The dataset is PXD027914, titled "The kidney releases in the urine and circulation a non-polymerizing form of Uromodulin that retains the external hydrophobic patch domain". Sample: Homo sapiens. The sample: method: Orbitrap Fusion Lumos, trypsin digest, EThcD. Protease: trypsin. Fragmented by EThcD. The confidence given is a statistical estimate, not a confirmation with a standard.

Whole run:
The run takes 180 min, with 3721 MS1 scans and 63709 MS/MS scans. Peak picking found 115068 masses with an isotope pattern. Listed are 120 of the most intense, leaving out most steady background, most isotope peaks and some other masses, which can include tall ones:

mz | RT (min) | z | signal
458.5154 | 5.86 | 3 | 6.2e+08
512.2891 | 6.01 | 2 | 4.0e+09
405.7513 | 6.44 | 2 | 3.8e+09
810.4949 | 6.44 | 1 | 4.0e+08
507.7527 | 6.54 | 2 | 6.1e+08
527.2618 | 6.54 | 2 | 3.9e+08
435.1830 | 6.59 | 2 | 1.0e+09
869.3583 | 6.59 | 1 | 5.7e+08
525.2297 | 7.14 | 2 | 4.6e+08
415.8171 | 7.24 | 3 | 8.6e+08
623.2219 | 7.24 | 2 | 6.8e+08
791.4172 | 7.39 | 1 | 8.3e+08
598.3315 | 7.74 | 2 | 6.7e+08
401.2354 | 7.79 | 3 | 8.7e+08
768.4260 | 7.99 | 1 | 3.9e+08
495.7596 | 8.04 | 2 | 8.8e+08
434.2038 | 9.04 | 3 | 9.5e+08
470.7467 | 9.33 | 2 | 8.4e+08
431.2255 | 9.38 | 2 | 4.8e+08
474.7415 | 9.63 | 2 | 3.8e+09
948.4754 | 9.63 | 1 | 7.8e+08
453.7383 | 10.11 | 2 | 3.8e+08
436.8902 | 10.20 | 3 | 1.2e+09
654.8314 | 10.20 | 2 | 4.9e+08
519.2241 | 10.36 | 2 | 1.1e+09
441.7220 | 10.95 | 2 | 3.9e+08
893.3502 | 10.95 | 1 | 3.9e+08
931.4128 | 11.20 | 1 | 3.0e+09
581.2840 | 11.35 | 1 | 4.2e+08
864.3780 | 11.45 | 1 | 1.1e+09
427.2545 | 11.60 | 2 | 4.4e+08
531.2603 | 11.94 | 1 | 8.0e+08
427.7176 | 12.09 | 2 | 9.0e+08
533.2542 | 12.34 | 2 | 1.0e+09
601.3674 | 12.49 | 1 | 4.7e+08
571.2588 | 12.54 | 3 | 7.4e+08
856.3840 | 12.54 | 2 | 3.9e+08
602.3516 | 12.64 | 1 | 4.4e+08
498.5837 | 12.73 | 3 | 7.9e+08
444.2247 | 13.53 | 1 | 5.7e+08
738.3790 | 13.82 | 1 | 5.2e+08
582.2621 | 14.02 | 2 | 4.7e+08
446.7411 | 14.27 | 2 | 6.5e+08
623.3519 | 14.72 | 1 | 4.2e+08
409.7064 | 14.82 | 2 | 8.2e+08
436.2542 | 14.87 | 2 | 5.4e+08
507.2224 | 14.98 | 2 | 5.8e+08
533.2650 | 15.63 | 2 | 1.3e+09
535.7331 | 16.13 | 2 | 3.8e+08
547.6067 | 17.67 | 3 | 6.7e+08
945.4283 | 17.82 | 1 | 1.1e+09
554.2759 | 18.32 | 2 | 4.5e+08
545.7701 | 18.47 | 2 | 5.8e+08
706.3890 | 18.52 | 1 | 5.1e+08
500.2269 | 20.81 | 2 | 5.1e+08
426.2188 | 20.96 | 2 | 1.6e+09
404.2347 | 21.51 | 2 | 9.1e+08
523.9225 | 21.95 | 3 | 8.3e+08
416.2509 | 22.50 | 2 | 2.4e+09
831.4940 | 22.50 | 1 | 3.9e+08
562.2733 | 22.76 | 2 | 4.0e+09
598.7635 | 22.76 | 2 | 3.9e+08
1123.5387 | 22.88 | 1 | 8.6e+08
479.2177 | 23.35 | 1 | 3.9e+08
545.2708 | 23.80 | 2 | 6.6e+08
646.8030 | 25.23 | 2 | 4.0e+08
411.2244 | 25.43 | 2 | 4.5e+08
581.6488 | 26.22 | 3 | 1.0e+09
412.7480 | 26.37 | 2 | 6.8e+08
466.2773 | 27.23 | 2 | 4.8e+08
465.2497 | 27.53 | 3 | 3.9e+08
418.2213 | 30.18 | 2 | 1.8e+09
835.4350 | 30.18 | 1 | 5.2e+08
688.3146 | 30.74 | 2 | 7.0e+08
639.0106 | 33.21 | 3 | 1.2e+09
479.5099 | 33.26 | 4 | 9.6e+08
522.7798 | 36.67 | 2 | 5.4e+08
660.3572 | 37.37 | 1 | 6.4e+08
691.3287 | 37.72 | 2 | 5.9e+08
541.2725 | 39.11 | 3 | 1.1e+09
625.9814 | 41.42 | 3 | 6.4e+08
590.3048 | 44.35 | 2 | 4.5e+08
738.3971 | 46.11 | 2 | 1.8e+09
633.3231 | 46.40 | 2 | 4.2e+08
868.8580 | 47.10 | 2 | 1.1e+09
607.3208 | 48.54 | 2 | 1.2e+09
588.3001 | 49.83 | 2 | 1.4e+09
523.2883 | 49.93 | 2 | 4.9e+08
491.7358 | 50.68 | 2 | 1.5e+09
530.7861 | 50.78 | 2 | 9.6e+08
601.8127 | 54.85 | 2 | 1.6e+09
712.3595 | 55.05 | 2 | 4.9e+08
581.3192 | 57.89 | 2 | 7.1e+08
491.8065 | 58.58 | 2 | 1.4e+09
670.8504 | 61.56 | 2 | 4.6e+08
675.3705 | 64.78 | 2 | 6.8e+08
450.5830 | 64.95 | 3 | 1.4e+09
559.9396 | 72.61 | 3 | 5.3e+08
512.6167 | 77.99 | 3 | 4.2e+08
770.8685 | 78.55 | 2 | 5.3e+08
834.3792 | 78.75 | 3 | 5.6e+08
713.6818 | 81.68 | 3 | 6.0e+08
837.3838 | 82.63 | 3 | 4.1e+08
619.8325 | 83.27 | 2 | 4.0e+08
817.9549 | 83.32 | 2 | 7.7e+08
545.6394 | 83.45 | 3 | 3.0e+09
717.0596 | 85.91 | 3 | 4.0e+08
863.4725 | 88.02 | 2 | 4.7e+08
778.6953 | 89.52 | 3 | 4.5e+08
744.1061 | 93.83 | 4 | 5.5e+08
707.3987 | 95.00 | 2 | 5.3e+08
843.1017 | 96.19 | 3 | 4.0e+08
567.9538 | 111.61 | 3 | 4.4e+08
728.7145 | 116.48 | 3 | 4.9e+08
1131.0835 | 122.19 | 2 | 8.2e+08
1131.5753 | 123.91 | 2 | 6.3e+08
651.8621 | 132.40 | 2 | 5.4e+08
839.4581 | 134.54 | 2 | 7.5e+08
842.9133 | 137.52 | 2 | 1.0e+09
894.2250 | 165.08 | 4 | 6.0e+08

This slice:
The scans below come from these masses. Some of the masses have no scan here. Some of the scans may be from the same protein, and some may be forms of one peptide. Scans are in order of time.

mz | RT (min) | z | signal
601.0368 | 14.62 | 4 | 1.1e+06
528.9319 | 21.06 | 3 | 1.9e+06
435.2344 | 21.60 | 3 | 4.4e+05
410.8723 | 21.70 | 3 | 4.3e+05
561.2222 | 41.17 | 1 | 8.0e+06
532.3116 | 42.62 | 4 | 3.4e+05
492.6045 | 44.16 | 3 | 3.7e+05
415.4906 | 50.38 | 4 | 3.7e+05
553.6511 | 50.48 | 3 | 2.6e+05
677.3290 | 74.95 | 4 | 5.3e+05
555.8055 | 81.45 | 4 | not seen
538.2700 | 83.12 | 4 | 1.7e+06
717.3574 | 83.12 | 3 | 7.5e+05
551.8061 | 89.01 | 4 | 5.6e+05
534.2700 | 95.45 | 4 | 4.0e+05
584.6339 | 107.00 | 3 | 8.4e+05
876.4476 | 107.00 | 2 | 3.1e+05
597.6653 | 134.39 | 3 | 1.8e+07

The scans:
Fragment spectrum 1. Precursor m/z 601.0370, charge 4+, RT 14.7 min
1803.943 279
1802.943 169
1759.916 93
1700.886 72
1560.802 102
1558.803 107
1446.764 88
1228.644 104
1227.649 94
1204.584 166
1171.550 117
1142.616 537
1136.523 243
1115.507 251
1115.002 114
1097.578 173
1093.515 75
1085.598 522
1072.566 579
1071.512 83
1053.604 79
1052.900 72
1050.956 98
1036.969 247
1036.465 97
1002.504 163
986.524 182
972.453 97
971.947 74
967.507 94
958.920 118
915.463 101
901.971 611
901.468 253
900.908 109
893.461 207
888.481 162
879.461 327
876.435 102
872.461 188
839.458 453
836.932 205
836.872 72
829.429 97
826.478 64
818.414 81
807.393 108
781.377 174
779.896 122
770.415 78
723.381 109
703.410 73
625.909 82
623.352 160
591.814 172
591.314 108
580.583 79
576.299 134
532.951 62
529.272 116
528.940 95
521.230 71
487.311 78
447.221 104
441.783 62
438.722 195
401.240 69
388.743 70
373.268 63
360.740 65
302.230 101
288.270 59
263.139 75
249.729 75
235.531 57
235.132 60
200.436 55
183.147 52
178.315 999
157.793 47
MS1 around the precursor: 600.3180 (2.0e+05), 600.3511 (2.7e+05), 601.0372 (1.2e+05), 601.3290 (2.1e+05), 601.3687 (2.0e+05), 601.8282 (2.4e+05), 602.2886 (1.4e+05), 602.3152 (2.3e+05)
Peptide candidates:
* RKANDESNEHSDVIDSQELSK (confidence 0.90)
From: Osteopontin (SPP1, P10451)
Peak annotations: [(1204.584, "z11"), (900.908, "z16²⁺"), (1050.956, "z19²⁺"), (1115.002, "z20²⁺"), (302.230, "c2"), (373.268, "c3"), (487.311, "c4"), (818.414, "c7"), (971.947, "c17²⁺"), (1036.465, "c18²⁺"), (1136.523, "c20²⁺"), (901.468, "y8-H2O"), (972.453, "c17²⁺ M+1"), (1115.507, "z20²⁺ M+1")]

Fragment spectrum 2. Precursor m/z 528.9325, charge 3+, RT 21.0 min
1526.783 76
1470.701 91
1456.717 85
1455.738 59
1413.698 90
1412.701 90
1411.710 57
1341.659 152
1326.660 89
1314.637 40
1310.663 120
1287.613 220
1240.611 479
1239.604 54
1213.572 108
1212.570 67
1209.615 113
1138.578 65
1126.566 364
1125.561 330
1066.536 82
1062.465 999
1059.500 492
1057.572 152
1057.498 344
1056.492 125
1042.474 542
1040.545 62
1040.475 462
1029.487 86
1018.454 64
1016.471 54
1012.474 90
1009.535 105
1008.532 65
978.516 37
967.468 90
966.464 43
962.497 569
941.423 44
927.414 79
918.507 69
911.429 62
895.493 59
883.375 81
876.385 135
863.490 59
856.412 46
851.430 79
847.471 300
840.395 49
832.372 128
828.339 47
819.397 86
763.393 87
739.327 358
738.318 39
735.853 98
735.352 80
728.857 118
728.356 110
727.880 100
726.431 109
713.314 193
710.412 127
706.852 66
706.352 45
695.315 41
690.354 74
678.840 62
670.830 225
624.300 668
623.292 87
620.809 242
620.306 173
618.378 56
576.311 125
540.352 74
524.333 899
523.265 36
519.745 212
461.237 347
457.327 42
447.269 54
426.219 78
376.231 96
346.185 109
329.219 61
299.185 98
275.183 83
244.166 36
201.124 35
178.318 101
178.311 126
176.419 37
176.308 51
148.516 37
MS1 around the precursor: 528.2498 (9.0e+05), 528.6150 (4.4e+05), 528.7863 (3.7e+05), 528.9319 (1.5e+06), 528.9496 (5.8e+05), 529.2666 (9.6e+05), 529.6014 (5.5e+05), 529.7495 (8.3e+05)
Peptide candidates:
* VETNYDHWKPAPK (confidence 0.99)
From: N-acylethanolamine-hydrolyzing acid amidase (NAAA, Q02083)
Peak annotations: [(244.166, "y2"), (540.352, "y5"), (726.431, "y6"), (863.490, "y7"), (978.516, "y8"), (678.840, "y11²⁺"), (299.185, "z3"), (524.333, "z5"), (710.412, "z6"), (847.471, "z7"), (962.497, "z8"), (1125.561, "z9"), (1239.604, "z10"), (620.306, "z10²⁺"), (670.830, "z11²⁺"), (735.352, "z12²⁺"), (461.237, "c4"), (624.300, "c5"), (739.327, "c6"), (876.385, "c7"), (1062.465, "c8"), (1287.613, "c10"), (728.356, "c12²⁺"), (1126.566, "z9+H"), (1240.611, "z10+H"), (1341.659, "z11+H"), (1470.701, "z12+H"), (346.185, "c3-H"), (623.292, "c5-H"), (738.318, "c6-H"), (201.124, "a2"), (620.809, "z10²⁺ M+1"), (728.857, "c12²⁺ M+1"), (735.853, "z12²⁺ M+1")]

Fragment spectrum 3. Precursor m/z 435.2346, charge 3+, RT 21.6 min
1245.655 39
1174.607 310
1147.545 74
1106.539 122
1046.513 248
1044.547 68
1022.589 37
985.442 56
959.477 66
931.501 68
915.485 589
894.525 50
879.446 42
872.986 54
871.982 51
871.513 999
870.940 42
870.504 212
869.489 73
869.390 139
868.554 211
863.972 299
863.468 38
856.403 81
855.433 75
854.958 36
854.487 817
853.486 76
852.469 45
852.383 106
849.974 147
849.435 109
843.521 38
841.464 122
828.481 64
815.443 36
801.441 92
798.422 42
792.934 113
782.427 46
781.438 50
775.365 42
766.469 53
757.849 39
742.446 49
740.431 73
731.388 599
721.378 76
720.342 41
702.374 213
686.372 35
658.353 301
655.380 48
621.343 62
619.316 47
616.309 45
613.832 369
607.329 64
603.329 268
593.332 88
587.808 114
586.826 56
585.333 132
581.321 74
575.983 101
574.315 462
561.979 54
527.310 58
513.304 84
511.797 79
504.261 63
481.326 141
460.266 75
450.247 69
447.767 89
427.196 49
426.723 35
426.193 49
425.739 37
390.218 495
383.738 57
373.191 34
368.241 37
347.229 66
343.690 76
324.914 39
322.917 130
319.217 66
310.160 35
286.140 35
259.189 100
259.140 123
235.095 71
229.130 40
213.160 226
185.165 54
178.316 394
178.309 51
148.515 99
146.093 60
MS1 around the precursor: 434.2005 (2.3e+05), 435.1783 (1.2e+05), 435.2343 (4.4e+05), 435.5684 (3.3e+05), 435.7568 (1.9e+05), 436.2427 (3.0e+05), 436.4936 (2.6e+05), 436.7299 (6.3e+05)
Peptide candidates:
* MLQNVQMPSKK (confidence 0.99)
From: Dipeptidyl peptidase 4 (DPP4, P27487)
Peak annotations: [(931.501, "y8"), (586.826, "y10²⁺"), (259.189, "z2"), (574.315, "z5"), (702.374, "z6"), (801.441, "z7"), (915.485, "z8"), (373.191, "b3"), (390.218, "c3"), (504.261, "c4"), (603.329, "c5"), (731.388, "c6"), (959.477, "c8"), (1046.513, "c9"), (1174.607, "c10"), (587.808, "c10²⁺"), (347.229, "z3+H"), (1044.547, "z9+H")]

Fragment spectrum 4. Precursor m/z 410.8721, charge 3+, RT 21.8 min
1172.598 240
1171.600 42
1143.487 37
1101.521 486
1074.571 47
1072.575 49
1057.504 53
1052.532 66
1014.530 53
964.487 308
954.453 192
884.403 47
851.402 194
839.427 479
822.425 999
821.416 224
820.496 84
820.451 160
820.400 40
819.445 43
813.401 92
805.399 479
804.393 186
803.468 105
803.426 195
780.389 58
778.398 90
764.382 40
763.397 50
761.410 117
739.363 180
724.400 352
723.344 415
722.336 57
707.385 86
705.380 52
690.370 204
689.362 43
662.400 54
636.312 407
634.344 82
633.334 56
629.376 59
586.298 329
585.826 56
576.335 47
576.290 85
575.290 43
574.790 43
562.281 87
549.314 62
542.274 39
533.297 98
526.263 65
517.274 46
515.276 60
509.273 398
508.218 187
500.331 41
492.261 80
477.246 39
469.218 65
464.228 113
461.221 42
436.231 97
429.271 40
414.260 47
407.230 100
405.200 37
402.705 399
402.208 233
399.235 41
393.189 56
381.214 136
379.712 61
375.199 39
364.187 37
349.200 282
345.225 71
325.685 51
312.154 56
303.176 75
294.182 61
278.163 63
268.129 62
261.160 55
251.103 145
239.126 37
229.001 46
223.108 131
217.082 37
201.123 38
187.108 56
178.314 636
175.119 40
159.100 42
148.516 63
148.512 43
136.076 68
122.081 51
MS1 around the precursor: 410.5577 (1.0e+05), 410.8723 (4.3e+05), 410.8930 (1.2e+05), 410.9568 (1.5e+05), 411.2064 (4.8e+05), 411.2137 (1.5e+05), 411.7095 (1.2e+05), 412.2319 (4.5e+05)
Peptide candidates:
* YSLQSKDDFK (confidence 0.99)
From: Glypican-4 (GPC4, O75487)
Peak annotations: [(294.182, "y2"), (739.363, "y6"), (278.163, "z2"), (393.189, "z3"), (508.218, "z4"), (636.312, "z5"), (723.344, "z6"), (851.402, "z7"), (964.487, "z8"), (526.263, "z9²⁺"), (251.103, "b2"), (364.187, "b3"), (469.218, "b8²⁺"), (268.129, "c2"), (381.214, "c3"), (509.273, "c4"), (724.400, "c6"), (839.427, "c7"), (954.453, "c8"), (1101.521, "c9"), (722.336, "y6-NH3"), (1052.532, "z9+H"), (689.362, "b6-H2O"), (804.393, "b7-H2O"), (223.108, "a2"), (405.200, "prec-NH3³⁺"), (201.123, "int. SL"), (136.076, "immonium Y")]

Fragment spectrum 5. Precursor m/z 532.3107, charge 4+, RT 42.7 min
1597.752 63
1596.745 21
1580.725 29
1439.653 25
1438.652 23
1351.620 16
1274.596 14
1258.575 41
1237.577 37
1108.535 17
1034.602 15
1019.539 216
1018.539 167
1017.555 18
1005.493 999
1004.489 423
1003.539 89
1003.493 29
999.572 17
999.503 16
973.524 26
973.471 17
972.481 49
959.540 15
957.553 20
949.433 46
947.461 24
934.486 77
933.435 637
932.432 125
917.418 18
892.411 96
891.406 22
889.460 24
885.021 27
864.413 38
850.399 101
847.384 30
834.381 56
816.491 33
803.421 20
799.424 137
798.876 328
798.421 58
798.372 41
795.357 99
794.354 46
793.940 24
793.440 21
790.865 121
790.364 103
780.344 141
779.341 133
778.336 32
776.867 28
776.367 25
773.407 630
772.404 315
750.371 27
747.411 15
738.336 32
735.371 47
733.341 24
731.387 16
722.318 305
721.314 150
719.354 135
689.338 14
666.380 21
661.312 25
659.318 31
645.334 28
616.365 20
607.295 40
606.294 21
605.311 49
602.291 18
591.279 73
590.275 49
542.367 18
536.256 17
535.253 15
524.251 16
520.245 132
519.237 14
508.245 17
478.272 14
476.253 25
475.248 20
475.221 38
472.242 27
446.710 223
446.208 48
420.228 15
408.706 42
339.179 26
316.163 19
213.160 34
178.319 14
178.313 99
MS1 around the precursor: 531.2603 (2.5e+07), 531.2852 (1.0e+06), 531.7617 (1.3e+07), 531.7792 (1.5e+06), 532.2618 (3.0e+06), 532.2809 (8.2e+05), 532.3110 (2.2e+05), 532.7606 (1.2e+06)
Peptide candidates:
* ILVQARPGQDIRPIGHDIK (confidence 0.60)
From: Gephyrin (GPHN, Q9NQX3), if the peptide is right
Peak annotations: [(793.440, "z14²⁺"), (542.367, "c5"), (816.491, "c15²⁺"), (885.021, "c16²⁺"), (793.940, "z14²⁺ M+1")]
Likely also present: LGPGMADIC(cam)K/2 at m/z 531.26, with y3 420.228, y4 535.253, y5 606.294, y7 794.354, y8 891.406

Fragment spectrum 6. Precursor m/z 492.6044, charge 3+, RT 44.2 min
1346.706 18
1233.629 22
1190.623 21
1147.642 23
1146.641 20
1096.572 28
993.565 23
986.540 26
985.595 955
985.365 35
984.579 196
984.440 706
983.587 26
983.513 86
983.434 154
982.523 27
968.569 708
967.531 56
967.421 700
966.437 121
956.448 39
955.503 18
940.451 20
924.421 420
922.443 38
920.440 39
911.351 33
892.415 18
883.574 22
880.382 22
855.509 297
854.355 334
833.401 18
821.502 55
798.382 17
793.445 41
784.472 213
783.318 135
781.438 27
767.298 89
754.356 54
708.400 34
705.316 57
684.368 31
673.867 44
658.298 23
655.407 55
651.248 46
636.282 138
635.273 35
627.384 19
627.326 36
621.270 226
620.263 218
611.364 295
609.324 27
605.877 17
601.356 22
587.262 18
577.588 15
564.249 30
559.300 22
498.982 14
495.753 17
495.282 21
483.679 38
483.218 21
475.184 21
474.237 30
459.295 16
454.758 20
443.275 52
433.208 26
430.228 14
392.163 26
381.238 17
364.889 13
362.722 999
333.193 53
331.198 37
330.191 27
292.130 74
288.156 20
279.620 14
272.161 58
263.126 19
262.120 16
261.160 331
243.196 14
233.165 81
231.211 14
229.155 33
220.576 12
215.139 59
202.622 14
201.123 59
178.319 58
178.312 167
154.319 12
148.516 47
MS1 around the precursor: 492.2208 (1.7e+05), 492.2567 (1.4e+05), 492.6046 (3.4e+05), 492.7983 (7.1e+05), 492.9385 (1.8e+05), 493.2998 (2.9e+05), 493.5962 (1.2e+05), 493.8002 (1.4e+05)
Peptide candidates:
* DLTHLSLANNHIK (confidence 0.90)
From: Leucine-rich repeat LGI family member 2 (LGI2, Q8N0V4)
Peak annotations: [(1146.641, "y10"), (381.238, "z3"), (495.282, "z4"), (609.324, "z5"), (793.445, "z7"), (993.565, "z9"), (684.368, "c6"), (982.523, "c9"), (1096.572, "c10"), (1233.629, "c11"), (1346.706, "c12"), (673.867, "c12²⁺"), (201.123, "a2"), (1147.642, "y10 M+1")]

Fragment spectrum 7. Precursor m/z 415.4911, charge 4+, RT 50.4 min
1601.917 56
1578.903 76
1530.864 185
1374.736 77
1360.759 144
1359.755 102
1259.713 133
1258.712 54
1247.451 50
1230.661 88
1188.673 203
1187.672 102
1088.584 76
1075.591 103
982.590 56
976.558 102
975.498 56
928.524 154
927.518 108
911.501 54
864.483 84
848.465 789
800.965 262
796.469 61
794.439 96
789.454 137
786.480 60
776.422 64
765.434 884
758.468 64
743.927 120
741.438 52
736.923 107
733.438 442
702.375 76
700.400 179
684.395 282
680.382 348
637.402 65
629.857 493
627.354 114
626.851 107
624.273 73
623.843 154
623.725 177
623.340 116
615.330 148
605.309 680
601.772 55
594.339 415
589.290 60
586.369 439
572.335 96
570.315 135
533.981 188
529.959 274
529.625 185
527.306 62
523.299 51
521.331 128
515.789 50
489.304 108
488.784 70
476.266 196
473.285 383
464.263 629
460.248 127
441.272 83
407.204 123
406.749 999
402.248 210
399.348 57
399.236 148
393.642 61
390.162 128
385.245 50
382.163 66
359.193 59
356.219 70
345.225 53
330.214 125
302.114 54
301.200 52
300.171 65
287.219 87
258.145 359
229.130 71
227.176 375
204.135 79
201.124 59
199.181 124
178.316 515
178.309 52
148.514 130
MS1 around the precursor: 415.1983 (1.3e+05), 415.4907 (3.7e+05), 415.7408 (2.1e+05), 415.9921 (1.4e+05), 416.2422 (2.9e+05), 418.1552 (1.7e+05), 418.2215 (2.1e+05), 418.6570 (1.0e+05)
Peptide candidates:
* RLHPYKDFIATLGK (confidence 0.99)
From: Prostatic acid phosphatase (ACP3, P15309)
Peak annotations: [(204.135, "y2"), (489.304, "y5"), (864.483, "y8"), (626.851, "y11²⁺"), (301.200, "z3"), (402.248, "z4"), (473.285, "z5"), (586.369, "z6"), (733.438, "z7"), (848.465, "z8"), (976.558, "z9"), (488.784, "z9²⁺"), (570.315, "z10²⁺"), (287.219, "c2"), (521.331, "c4"), (684.395, "c5"), (406.749, "c6²⁺"), (927.518, "c7"), (464.263, "c7²⁺"), (1187.672, "c9"), (594.339, "c9²⁺"), (1258.712, "c10"), (629.857, "c10²⁺"), (1359.755, "c11"), (680.382, "c11²⁺"), (736.923, "c12²⁺"), (765.434, "c13²⁺"), (201.124, "y4-NH3²⁺"), (1374.736, "z12+H"), (627.354, "y11²⁺ M+1"), (1360.759, "c11 M+1")]

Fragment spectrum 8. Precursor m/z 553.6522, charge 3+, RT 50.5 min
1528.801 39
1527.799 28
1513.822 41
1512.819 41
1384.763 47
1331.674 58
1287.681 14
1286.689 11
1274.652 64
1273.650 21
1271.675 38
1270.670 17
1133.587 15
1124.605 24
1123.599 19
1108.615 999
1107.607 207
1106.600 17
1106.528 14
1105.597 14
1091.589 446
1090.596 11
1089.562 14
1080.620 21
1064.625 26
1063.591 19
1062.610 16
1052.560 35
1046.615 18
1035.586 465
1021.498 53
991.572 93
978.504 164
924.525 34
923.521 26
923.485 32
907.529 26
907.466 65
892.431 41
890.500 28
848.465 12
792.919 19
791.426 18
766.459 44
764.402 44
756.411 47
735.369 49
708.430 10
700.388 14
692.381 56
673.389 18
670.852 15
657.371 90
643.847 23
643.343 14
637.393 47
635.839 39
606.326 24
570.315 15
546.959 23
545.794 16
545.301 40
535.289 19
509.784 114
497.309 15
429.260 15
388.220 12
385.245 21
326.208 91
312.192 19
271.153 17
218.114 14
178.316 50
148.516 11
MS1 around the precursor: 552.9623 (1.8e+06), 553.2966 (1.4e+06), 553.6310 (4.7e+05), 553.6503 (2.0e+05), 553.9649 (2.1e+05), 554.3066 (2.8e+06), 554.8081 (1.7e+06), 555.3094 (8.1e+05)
Peptide candidates:
* RLHPYKDFIATLGK (confidence 0.60)
From: Prostatic acid phosphatase (ACP3, P15309), if the peptide is right
Peak annotations: [(848.465, "z8"), (570.315, "z10²⁺"), (1512.819, "b13"), (1513.822, "b13 M+1")]

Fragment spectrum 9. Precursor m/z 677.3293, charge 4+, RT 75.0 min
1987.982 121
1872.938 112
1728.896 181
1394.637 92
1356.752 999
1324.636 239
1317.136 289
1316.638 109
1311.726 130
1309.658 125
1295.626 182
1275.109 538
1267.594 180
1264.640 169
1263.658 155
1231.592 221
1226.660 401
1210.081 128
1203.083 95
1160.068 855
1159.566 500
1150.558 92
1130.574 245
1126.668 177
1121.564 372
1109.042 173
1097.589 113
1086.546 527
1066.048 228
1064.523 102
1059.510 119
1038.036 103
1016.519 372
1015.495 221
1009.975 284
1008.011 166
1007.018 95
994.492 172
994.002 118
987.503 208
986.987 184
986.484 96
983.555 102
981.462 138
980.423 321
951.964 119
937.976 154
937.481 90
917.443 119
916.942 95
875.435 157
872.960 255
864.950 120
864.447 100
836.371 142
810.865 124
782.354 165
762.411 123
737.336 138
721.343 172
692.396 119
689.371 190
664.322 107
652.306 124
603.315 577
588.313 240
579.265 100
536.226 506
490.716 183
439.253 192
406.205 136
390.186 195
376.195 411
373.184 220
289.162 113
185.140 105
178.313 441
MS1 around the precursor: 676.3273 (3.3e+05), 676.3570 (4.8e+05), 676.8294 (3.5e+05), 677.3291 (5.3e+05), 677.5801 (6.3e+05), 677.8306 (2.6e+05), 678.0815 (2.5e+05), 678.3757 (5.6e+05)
Peptide candidates:
* RDSC(cam)KGDSGGPLVC(cam)GGVLEGVVTSGSR (confidence 0.99)
From: Complement factor D (CFD, P00746)
Peak annotations: [(406.205, "y4"), (762.411, "y8"), (390.186, "z4"), (689.371, "z7"), (875.435, "z9"), (864.447, "z18²⁺"), (1086.546, "z23²⁺"), (1210.081, "z25²⁺"), (1267.594, "z26²⁺"), (289.162, "c2"), (376.195, "c3"), (536.226, "c4"), (664.322, "c5"), (721.343, "c6"), (836.371, "c7"), (980.423, "c9"), (490.716, "c9²⁺"), (782.354, "c15²⁺"), (810.865, "c16²⁺"), (916.942, "c18²⁺"), (981.462, "c19²⁺"), (1009.975, "c20²⁺"), (1059.510, "c21²⁺"), (1109.042, "c22²⁺"), (1159.566, "c23²⁺"), (1203.083, "c24²⁺"), (1231.592, "c25²⁺"), (1275.109, "c26²⁺"), (588.313, "y6-H2O"), (987.503, "y10-NH3"), (1728.896, "z18+H"), (1987.982, "z21+H"), (864.950, "z18²⁺ M+1"), (917.443, "c18²⁺ M+1"), (1160.068, "c23²⁺ M+1")]

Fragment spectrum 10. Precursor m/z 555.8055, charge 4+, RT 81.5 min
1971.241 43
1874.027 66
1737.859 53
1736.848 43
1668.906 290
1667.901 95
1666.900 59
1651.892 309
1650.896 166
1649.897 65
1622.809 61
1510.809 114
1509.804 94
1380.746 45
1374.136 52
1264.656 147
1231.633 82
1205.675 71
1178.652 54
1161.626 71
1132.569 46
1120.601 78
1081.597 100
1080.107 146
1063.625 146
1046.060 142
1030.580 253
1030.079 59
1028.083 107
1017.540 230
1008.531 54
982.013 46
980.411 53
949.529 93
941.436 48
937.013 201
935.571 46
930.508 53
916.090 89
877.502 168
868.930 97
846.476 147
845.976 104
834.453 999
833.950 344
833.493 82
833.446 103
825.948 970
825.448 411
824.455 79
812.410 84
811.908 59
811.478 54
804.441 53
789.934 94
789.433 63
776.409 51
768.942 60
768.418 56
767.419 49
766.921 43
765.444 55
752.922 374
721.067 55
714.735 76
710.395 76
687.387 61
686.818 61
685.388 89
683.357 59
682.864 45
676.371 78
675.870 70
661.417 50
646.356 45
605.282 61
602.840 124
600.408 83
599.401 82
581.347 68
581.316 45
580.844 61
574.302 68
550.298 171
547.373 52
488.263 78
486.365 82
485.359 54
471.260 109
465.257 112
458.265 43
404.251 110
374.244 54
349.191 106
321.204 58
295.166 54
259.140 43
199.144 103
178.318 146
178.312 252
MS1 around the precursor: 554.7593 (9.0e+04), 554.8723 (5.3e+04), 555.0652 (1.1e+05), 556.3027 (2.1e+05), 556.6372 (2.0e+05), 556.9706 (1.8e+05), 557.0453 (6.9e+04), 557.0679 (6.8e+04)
Peptide candidates:
* M(ox)LAQPLKDSDVEVYNIIKK (confidence 0.99)
From: Serine hydroxymethyltransferase, cytosolic (SHMT1, P34896)
Peak annotations: [(485.359, "z4"), (599.401, "z5"), (602.840, "z10²⁺"), (646.356, "z11²⁺"), (824.455, "z14²⁺"), (937.013, "z16²⁺"), (349.191, "c3"), (574.302, "c5"), (687.387, "c6"), (930.508, "c8"), (1017.540, "c9"), (1132.569, "c10"), (1231.633, "c11"), (1622.809, "c14"), (811.908, "c14²⁺"), (1736.848, "c15"), (868.930, "c15²⁺"), (982.013, "c17²⁺"), (1046.060, "c18²⁺"), (766.921, "y13-H2O²⁺"), (1028.083, "y18-H2O²⁺"), (486.365, "z4+H"), (600.408, "z5+H"), (1205.675, "z10+H"), (1874.027, "z16+H"), (767.419, "y13-H2O²⁺ M+1"), (812.410, "c14²⁺ M+1"), (1737.859, "c15 M+1")]

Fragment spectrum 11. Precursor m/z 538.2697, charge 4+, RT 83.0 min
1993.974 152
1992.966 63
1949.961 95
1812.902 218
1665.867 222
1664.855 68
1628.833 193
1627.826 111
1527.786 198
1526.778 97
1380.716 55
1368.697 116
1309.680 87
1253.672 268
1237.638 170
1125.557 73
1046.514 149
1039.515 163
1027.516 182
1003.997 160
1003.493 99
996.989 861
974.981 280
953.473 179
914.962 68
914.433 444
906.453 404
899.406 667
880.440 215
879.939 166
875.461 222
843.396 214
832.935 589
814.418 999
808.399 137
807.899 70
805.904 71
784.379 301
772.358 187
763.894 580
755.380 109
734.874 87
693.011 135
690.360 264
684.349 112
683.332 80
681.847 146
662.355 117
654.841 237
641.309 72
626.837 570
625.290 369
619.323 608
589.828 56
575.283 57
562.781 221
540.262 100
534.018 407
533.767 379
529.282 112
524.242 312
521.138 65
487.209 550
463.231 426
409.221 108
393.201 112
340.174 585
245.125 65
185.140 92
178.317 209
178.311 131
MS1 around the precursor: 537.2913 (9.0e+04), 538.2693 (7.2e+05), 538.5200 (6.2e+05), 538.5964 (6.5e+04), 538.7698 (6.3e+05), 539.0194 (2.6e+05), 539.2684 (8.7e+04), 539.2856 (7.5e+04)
Peptide candidates:
* GAGHM(ox)VPTDKPLAAFTMFSR (confidence 0.99)
From: Lysosomal protective protein (CTSA, P10619)
Peak annotations: [(409.221, "y3"), (540.262, "y4"), (641.309, "y5"), (393.201, "z3"), (524.242, "z4"), (625.290, "z5"), (772.358, "z6"), (843.396, "z7"), (914.433, "z8"), (626.837, "z11²⁺"), (684.349, "z12²⁺"), (734.874, "z13²⁺"), (1664.855, "z15"), (832.935, "z15²⁺"), (906.453, "z16²⁺"), (974.981, "z17²⁺"), (1003.493, "z18²⁺"), (693.011, "z19³⁺"), (681.847, "b14²⁺"), (755.380, "b15²⁺"), (805.904, "b16²⁺"), (340.174, "c4"), (487.209, "c5"), (683.332, "c7"), (784.379, "c8"), (899.406, "c9"), (562.781, "c11²⁺"), (1237.638, "c12"), (619.323, "c12²⁺"), (654.841, "c13²⁺"), (690.360, "c14²⁺"), (1526.778, "c15"), (763.894, "c15²⁺"), (1627.826, "c16"), (814.418, "c16²⁺"), (879.939, "c17²⁺"), (953.473, "c18²⁺"), (1992.966, "c19"), (996.989, "c19²⁺"), (245.125, "y2-NH3"), (1253.672, "z11+H"), (1368.697, "z12+H"), (1665.867, "z15+H"), (1812.902, "z16+H"), (1949.961, "z17+H"), (533.767, "prec-H2O⁴⁺"), (534.018, "prec-NH3⁴⁺"), (880.440, "c17²⁺ M+1"), (1003.997, "z18²⁺ M+1"), (1628.833, "c16 M+1")]

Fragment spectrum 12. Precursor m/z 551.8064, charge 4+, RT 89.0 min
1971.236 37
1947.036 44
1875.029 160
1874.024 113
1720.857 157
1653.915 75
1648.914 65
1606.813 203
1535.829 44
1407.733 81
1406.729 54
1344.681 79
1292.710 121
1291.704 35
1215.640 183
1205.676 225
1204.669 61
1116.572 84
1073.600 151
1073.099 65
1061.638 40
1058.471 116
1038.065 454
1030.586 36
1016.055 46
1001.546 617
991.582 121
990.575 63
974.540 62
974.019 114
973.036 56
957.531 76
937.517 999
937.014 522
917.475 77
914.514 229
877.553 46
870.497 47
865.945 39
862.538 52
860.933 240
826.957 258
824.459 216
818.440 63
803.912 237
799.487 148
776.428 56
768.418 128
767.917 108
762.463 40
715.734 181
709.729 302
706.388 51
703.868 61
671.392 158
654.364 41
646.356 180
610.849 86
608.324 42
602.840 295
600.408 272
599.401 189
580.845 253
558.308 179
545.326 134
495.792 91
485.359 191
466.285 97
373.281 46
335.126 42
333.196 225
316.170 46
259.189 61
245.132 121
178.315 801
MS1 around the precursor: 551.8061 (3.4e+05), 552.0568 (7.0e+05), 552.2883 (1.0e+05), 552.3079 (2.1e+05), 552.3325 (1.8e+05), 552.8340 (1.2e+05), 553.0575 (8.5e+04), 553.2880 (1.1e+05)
Relative to scan 10, the neutral mass is about 16.00 Da lighter. The peaks in common include scan 10's z4, z5, z10²⁺, z11²⁺, z14²⁺ and z16²⁺. Shifted by that mass: scan 10's c3 to 333.196, c5 to 558.308, c6 to 671.392, c8 to 914.514, c9 to 1001.546.
Peptide candidates:
* MLAQPLKDSDVEVYNIIKK (confidence 0.99)
From: Serine hydroxymethyltransferase, cytosolic (SHMT1, P34896)
Peak annotations: [(877.553, "y7"), (610.849, "y10²⁺"), (259.189, "z2"), (485.359, "z4"), (599.401, "z5"), (762.463, "z6"), (990.575, "z8"), (495.792, "z8²⁺"), (545.326, "z9²⁺"), (1204.669, "z10"), (602.840, "z10²⁺"), (1291.704, "z11"), (646.356, "z11²⁺"), (1406.729, "z12"), (703.868, "z12²⁺"), (767.917, "z13²⁺"), (824.459, "z14²⁺"), (937.014, "z16²⁺"), (245.132, "b2"), (316.170, "b3"), (654.364, "b6"), (333.196, "c3"), (558.308, "c5"), (671.392, "c6"), (799.487, "c7"), (914.514, "c8"), (1001.546, "c9"), (1116.572, "c10"), (1215.640, "c11"), (608.324, "c11²⁺"), (1344.681, "c12"), (1606.813, "c14"), (803.912, "c14²⁺"), (1720.857, "c15"), (860.933, "c15²⁺"), (917.475, "c16²⁺"), (1947.036, "c17"), (974.019, "c17²⁺"), (1038.065, "c18²⁺"), (373.281, "z3+H"), (600.408, "z5+H"), (862.538, "z7+H"), (991.582, "z8+H"), (1205.676, "z10+H"), (1292.710, "z11+H"), (1407.733, "z12+H"), (1535.829, "z13+H"), (1648.914, "z14+H"), (1874.024, "z16+H"), (768.418, "z13²⁺ M+1"), (937.517, "z16²⁺ M+1"), (1875.029, "z16+H M+1")]

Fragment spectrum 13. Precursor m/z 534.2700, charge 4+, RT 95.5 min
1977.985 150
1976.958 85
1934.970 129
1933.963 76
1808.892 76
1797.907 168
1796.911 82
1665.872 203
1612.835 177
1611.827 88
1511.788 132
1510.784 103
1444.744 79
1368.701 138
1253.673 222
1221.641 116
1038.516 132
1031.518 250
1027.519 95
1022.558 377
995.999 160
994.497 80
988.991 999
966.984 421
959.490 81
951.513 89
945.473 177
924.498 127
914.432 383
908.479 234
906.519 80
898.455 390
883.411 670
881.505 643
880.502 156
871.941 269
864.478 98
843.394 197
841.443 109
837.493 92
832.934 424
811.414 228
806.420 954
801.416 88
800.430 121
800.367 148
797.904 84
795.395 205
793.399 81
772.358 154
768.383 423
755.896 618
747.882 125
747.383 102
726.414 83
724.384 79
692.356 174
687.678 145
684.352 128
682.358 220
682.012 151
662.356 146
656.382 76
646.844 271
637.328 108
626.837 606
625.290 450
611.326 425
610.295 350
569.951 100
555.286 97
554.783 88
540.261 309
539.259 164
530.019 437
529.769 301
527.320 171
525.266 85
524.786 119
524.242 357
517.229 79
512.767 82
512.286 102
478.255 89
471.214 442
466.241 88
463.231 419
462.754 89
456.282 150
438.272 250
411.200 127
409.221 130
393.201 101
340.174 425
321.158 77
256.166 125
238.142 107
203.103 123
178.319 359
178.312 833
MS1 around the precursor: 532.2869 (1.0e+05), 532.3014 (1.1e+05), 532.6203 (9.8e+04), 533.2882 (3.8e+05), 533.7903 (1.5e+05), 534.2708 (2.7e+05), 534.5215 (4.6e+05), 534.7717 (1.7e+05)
Compared with scan 11, the neutral mass is about 16.00 Da lighter. Shared peaks include scan 11's z4, z5, z6, z7, z8, z11²⁺, z12²⁺ and z15²⁺. Moved by the same mass, divided by the ion's charge: that scan's b15²⁺ to 747.383, b16²⁺ to 797.904, c5 to 471.214, c8 to 768.383, c9 to 883.411.
Peptide candidates:
* GAGHMVPTDKPLAAFTMFSR (confidence 0.99)
From: Lysosomal protective protein (CTSA, P10619)
Peak annotations: [(409.221, "y3"), (540.261, "y4"), (321.158, "y5²⁺"), (692.356, "y12²⁺"), (393.201, "z3"), (524.242, "z4"), (625.290, "z5"), (772.358, "z6"), (843.394, "z7"), (914.432, "z8"), (1027.519, "z9"), (626.837, "z11²⁺"), (684.352, "z12²⁺"), (832.934, "z15²⁺"), (898.455, "z16²⁺"), (966.984, "z17²⁺"), (687.678, "z19³⁺"), (747.383, "b15²⁺"), (797.904, "b16²⁺"), (340.174, "c4"), (471.214, "c5"), (768.383, "c8"), (883.411, "c9"), (554.783, "c11²⁺"), (1221.641, "c12"), (611.326, "c12²⁺"), (646.844, "c13²⁺"), (682.358, "c14²⁺"), (1510.784, "c15"), (755.896, "c15²⁺"), (1611.827, "c16"), (806.420, "c16²⁺"), (871.941, "c17²⁺"), (945.473, "c18²⁺"), (988.991, "c19²⁺"), (1253.673, "z11+H"), (1368.701, "z12+H"), (1665.872, "z15+H"), (1796.911, "z16+H"), (1933.963, "z17+H"), (529.769, "prec-H2O⁴⁺"), (530.019, "prec-NH3⁴⁺"), (256.166, "int. LAA"), (555.286, "c11²⁺ M+1"), (747.882, "b15²⁺ M+1"), (1511.788, "c15 M+1"), (1797.907, "z16+H M+1"), (1934.970, "z17+H M+1")]

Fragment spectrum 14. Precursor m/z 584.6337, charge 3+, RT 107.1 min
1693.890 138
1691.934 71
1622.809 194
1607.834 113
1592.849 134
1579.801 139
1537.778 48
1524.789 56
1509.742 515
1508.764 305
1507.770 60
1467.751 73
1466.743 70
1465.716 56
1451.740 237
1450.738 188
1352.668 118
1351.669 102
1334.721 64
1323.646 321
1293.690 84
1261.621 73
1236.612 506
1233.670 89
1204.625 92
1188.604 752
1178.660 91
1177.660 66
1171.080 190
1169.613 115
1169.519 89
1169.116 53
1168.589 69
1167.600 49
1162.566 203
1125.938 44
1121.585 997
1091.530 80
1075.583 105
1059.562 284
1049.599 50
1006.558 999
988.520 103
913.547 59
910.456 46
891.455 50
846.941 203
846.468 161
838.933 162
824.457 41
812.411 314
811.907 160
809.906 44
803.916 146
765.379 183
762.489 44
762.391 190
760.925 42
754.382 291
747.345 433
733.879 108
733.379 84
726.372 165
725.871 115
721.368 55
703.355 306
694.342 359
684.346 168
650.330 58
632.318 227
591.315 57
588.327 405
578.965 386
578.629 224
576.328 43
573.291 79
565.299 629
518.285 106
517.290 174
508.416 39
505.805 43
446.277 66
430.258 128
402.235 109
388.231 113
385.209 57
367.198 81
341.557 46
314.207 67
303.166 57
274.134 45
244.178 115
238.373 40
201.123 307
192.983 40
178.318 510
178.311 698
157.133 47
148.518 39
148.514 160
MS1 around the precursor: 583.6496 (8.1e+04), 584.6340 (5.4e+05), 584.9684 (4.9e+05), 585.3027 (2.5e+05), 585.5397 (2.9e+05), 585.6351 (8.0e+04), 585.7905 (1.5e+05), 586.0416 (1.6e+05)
Peptide candidates:
* EVGVYEALKDDSWLK (confidence 0.99)
From: Malate dehydrogenase, cytoplasmic (MDH1, P40925)
Peak annotations: [(446.277, "y3"), (891.455, "y7"), (1075.583, "y9"), (1204.625, "y10"), (684.346, "y11²⁺"), (1466.743, "y12"), (733.879, "y12²⁺"), (762.391, "y13²⁺"), (244.178, "z2"), (430.258, "z3"), (517.290, "z4"), (632.318, "z5"), (747.345, "z6"), (988.520, "z8"), (1059.562, "z9"), (1188.604, "z10"), (1351.669, "z11"), (1450.738, "z12"), (725.871, "z12²⁺"), (1507.770, "z13"), (754.382, "z13²⁺"), (803.916, "z14²⁺"), (385.209, "b4"), (303.166, "c3"), (402.235, "c4"), (565.299, "c5"), (694.342, "c6"), (765.379, "c7"), (1006.558, "c9"), (1121.585, "c10"), (1236.612, "c11"), (1323.646, "c12"), (1622.809, "c14"), (811.907, "c14²⁺"), (1352.668, "z11+H"), (1451.740, "z12+H"), (1508.764, "z13+H"), (1607.834, "z14+H"), (367.198, "b4-H2O"), (201.123, "a2"), (578.629, "prec-H2O³⁺"), (578.965, "prec-H2O³⁺ M+1"), (726.372, "z12²⁺ M+1"), (1467.751, "y12 M+1")]

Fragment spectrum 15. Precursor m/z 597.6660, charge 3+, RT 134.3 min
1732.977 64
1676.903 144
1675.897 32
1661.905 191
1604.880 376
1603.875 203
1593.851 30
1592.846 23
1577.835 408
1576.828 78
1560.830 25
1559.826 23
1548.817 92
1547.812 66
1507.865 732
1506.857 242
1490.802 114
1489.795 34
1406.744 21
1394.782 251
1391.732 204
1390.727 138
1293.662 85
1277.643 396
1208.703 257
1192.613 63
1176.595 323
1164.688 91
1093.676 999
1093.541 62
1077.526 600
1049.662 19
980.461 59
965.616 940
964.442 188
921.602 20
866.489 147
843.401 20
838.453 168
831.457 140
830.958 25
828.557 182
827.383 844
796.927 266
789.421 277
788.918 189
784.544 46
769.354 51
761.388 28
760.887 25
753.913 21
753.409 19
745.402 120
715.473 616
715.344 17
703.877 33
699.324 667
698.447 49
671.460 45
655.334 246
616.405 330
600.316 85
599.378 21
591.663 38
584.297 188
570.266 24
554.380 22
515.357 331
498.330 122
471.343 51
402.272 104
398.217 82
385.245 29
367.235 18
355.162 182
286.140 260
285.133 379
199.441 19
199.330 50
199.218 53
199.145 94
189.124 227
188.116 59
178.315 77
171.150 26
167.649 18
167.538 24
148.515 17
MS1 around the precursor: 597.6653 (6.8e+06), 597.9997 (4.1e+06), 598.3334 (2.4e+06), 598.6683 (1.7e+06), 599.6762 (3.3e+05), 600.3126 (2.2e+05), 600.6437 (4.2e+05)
Peptide candidates: no peptide assigned

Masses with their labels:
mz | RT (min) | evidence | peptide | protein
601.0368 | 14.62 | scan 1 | RKANDESNEHSDVIDSQELSK | SPP1
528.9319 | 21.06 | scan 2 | VETNYDHWKPAPK | NAAA
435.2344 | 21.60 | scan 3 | MLQNVQMPSKK | DPP4
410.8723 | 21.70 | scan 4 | YSLQSKDDFK | GPC4
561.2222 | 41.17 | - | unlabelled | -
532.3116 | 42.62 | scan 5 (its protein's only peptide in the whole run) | ILVQARPGQDIRPIGHDIK (uncertain) | GPHN, if the peptide is right (rests on one peptide)
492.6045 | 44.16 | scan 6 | DLTHLSLANNHIK | LGI2
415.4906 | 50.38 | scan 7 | RLHPYKDFIATLGK | ACP3
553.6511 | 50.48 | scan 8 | RLHPYKDFIATLGK (uncertain) | ACP3, if the peptide is right
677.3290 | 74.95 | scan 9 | RDSC(cam)KGDSGGPLVC(cam)GGVLEGVVTSGSR | CFD
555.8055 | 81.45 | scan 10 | M(ox)LAQPLKDSDVEVYNIIKK | SHMT1
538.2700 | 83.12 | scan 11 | GAGHM(ox)VPTDKPLAAFTMFSR | CTSA
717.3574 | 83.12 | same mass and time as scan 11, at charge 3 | GAGHM(ox)VPTDKPLAAFTMFSR | CTSA
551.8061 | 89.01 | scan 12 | MLAQPLKDSDVEVYNIIKK | SHMT1
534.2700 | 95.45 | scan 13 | GAGHMVPTDKPLAAFTMFSR | CTSA
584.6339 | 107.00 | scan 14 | EVGVYEALKDDSWLK | MDH1
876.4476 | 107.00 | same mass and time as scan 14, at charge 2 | EVGVYEALKDDSWLK | MDH1
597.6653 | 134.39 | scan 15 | unlabelled | -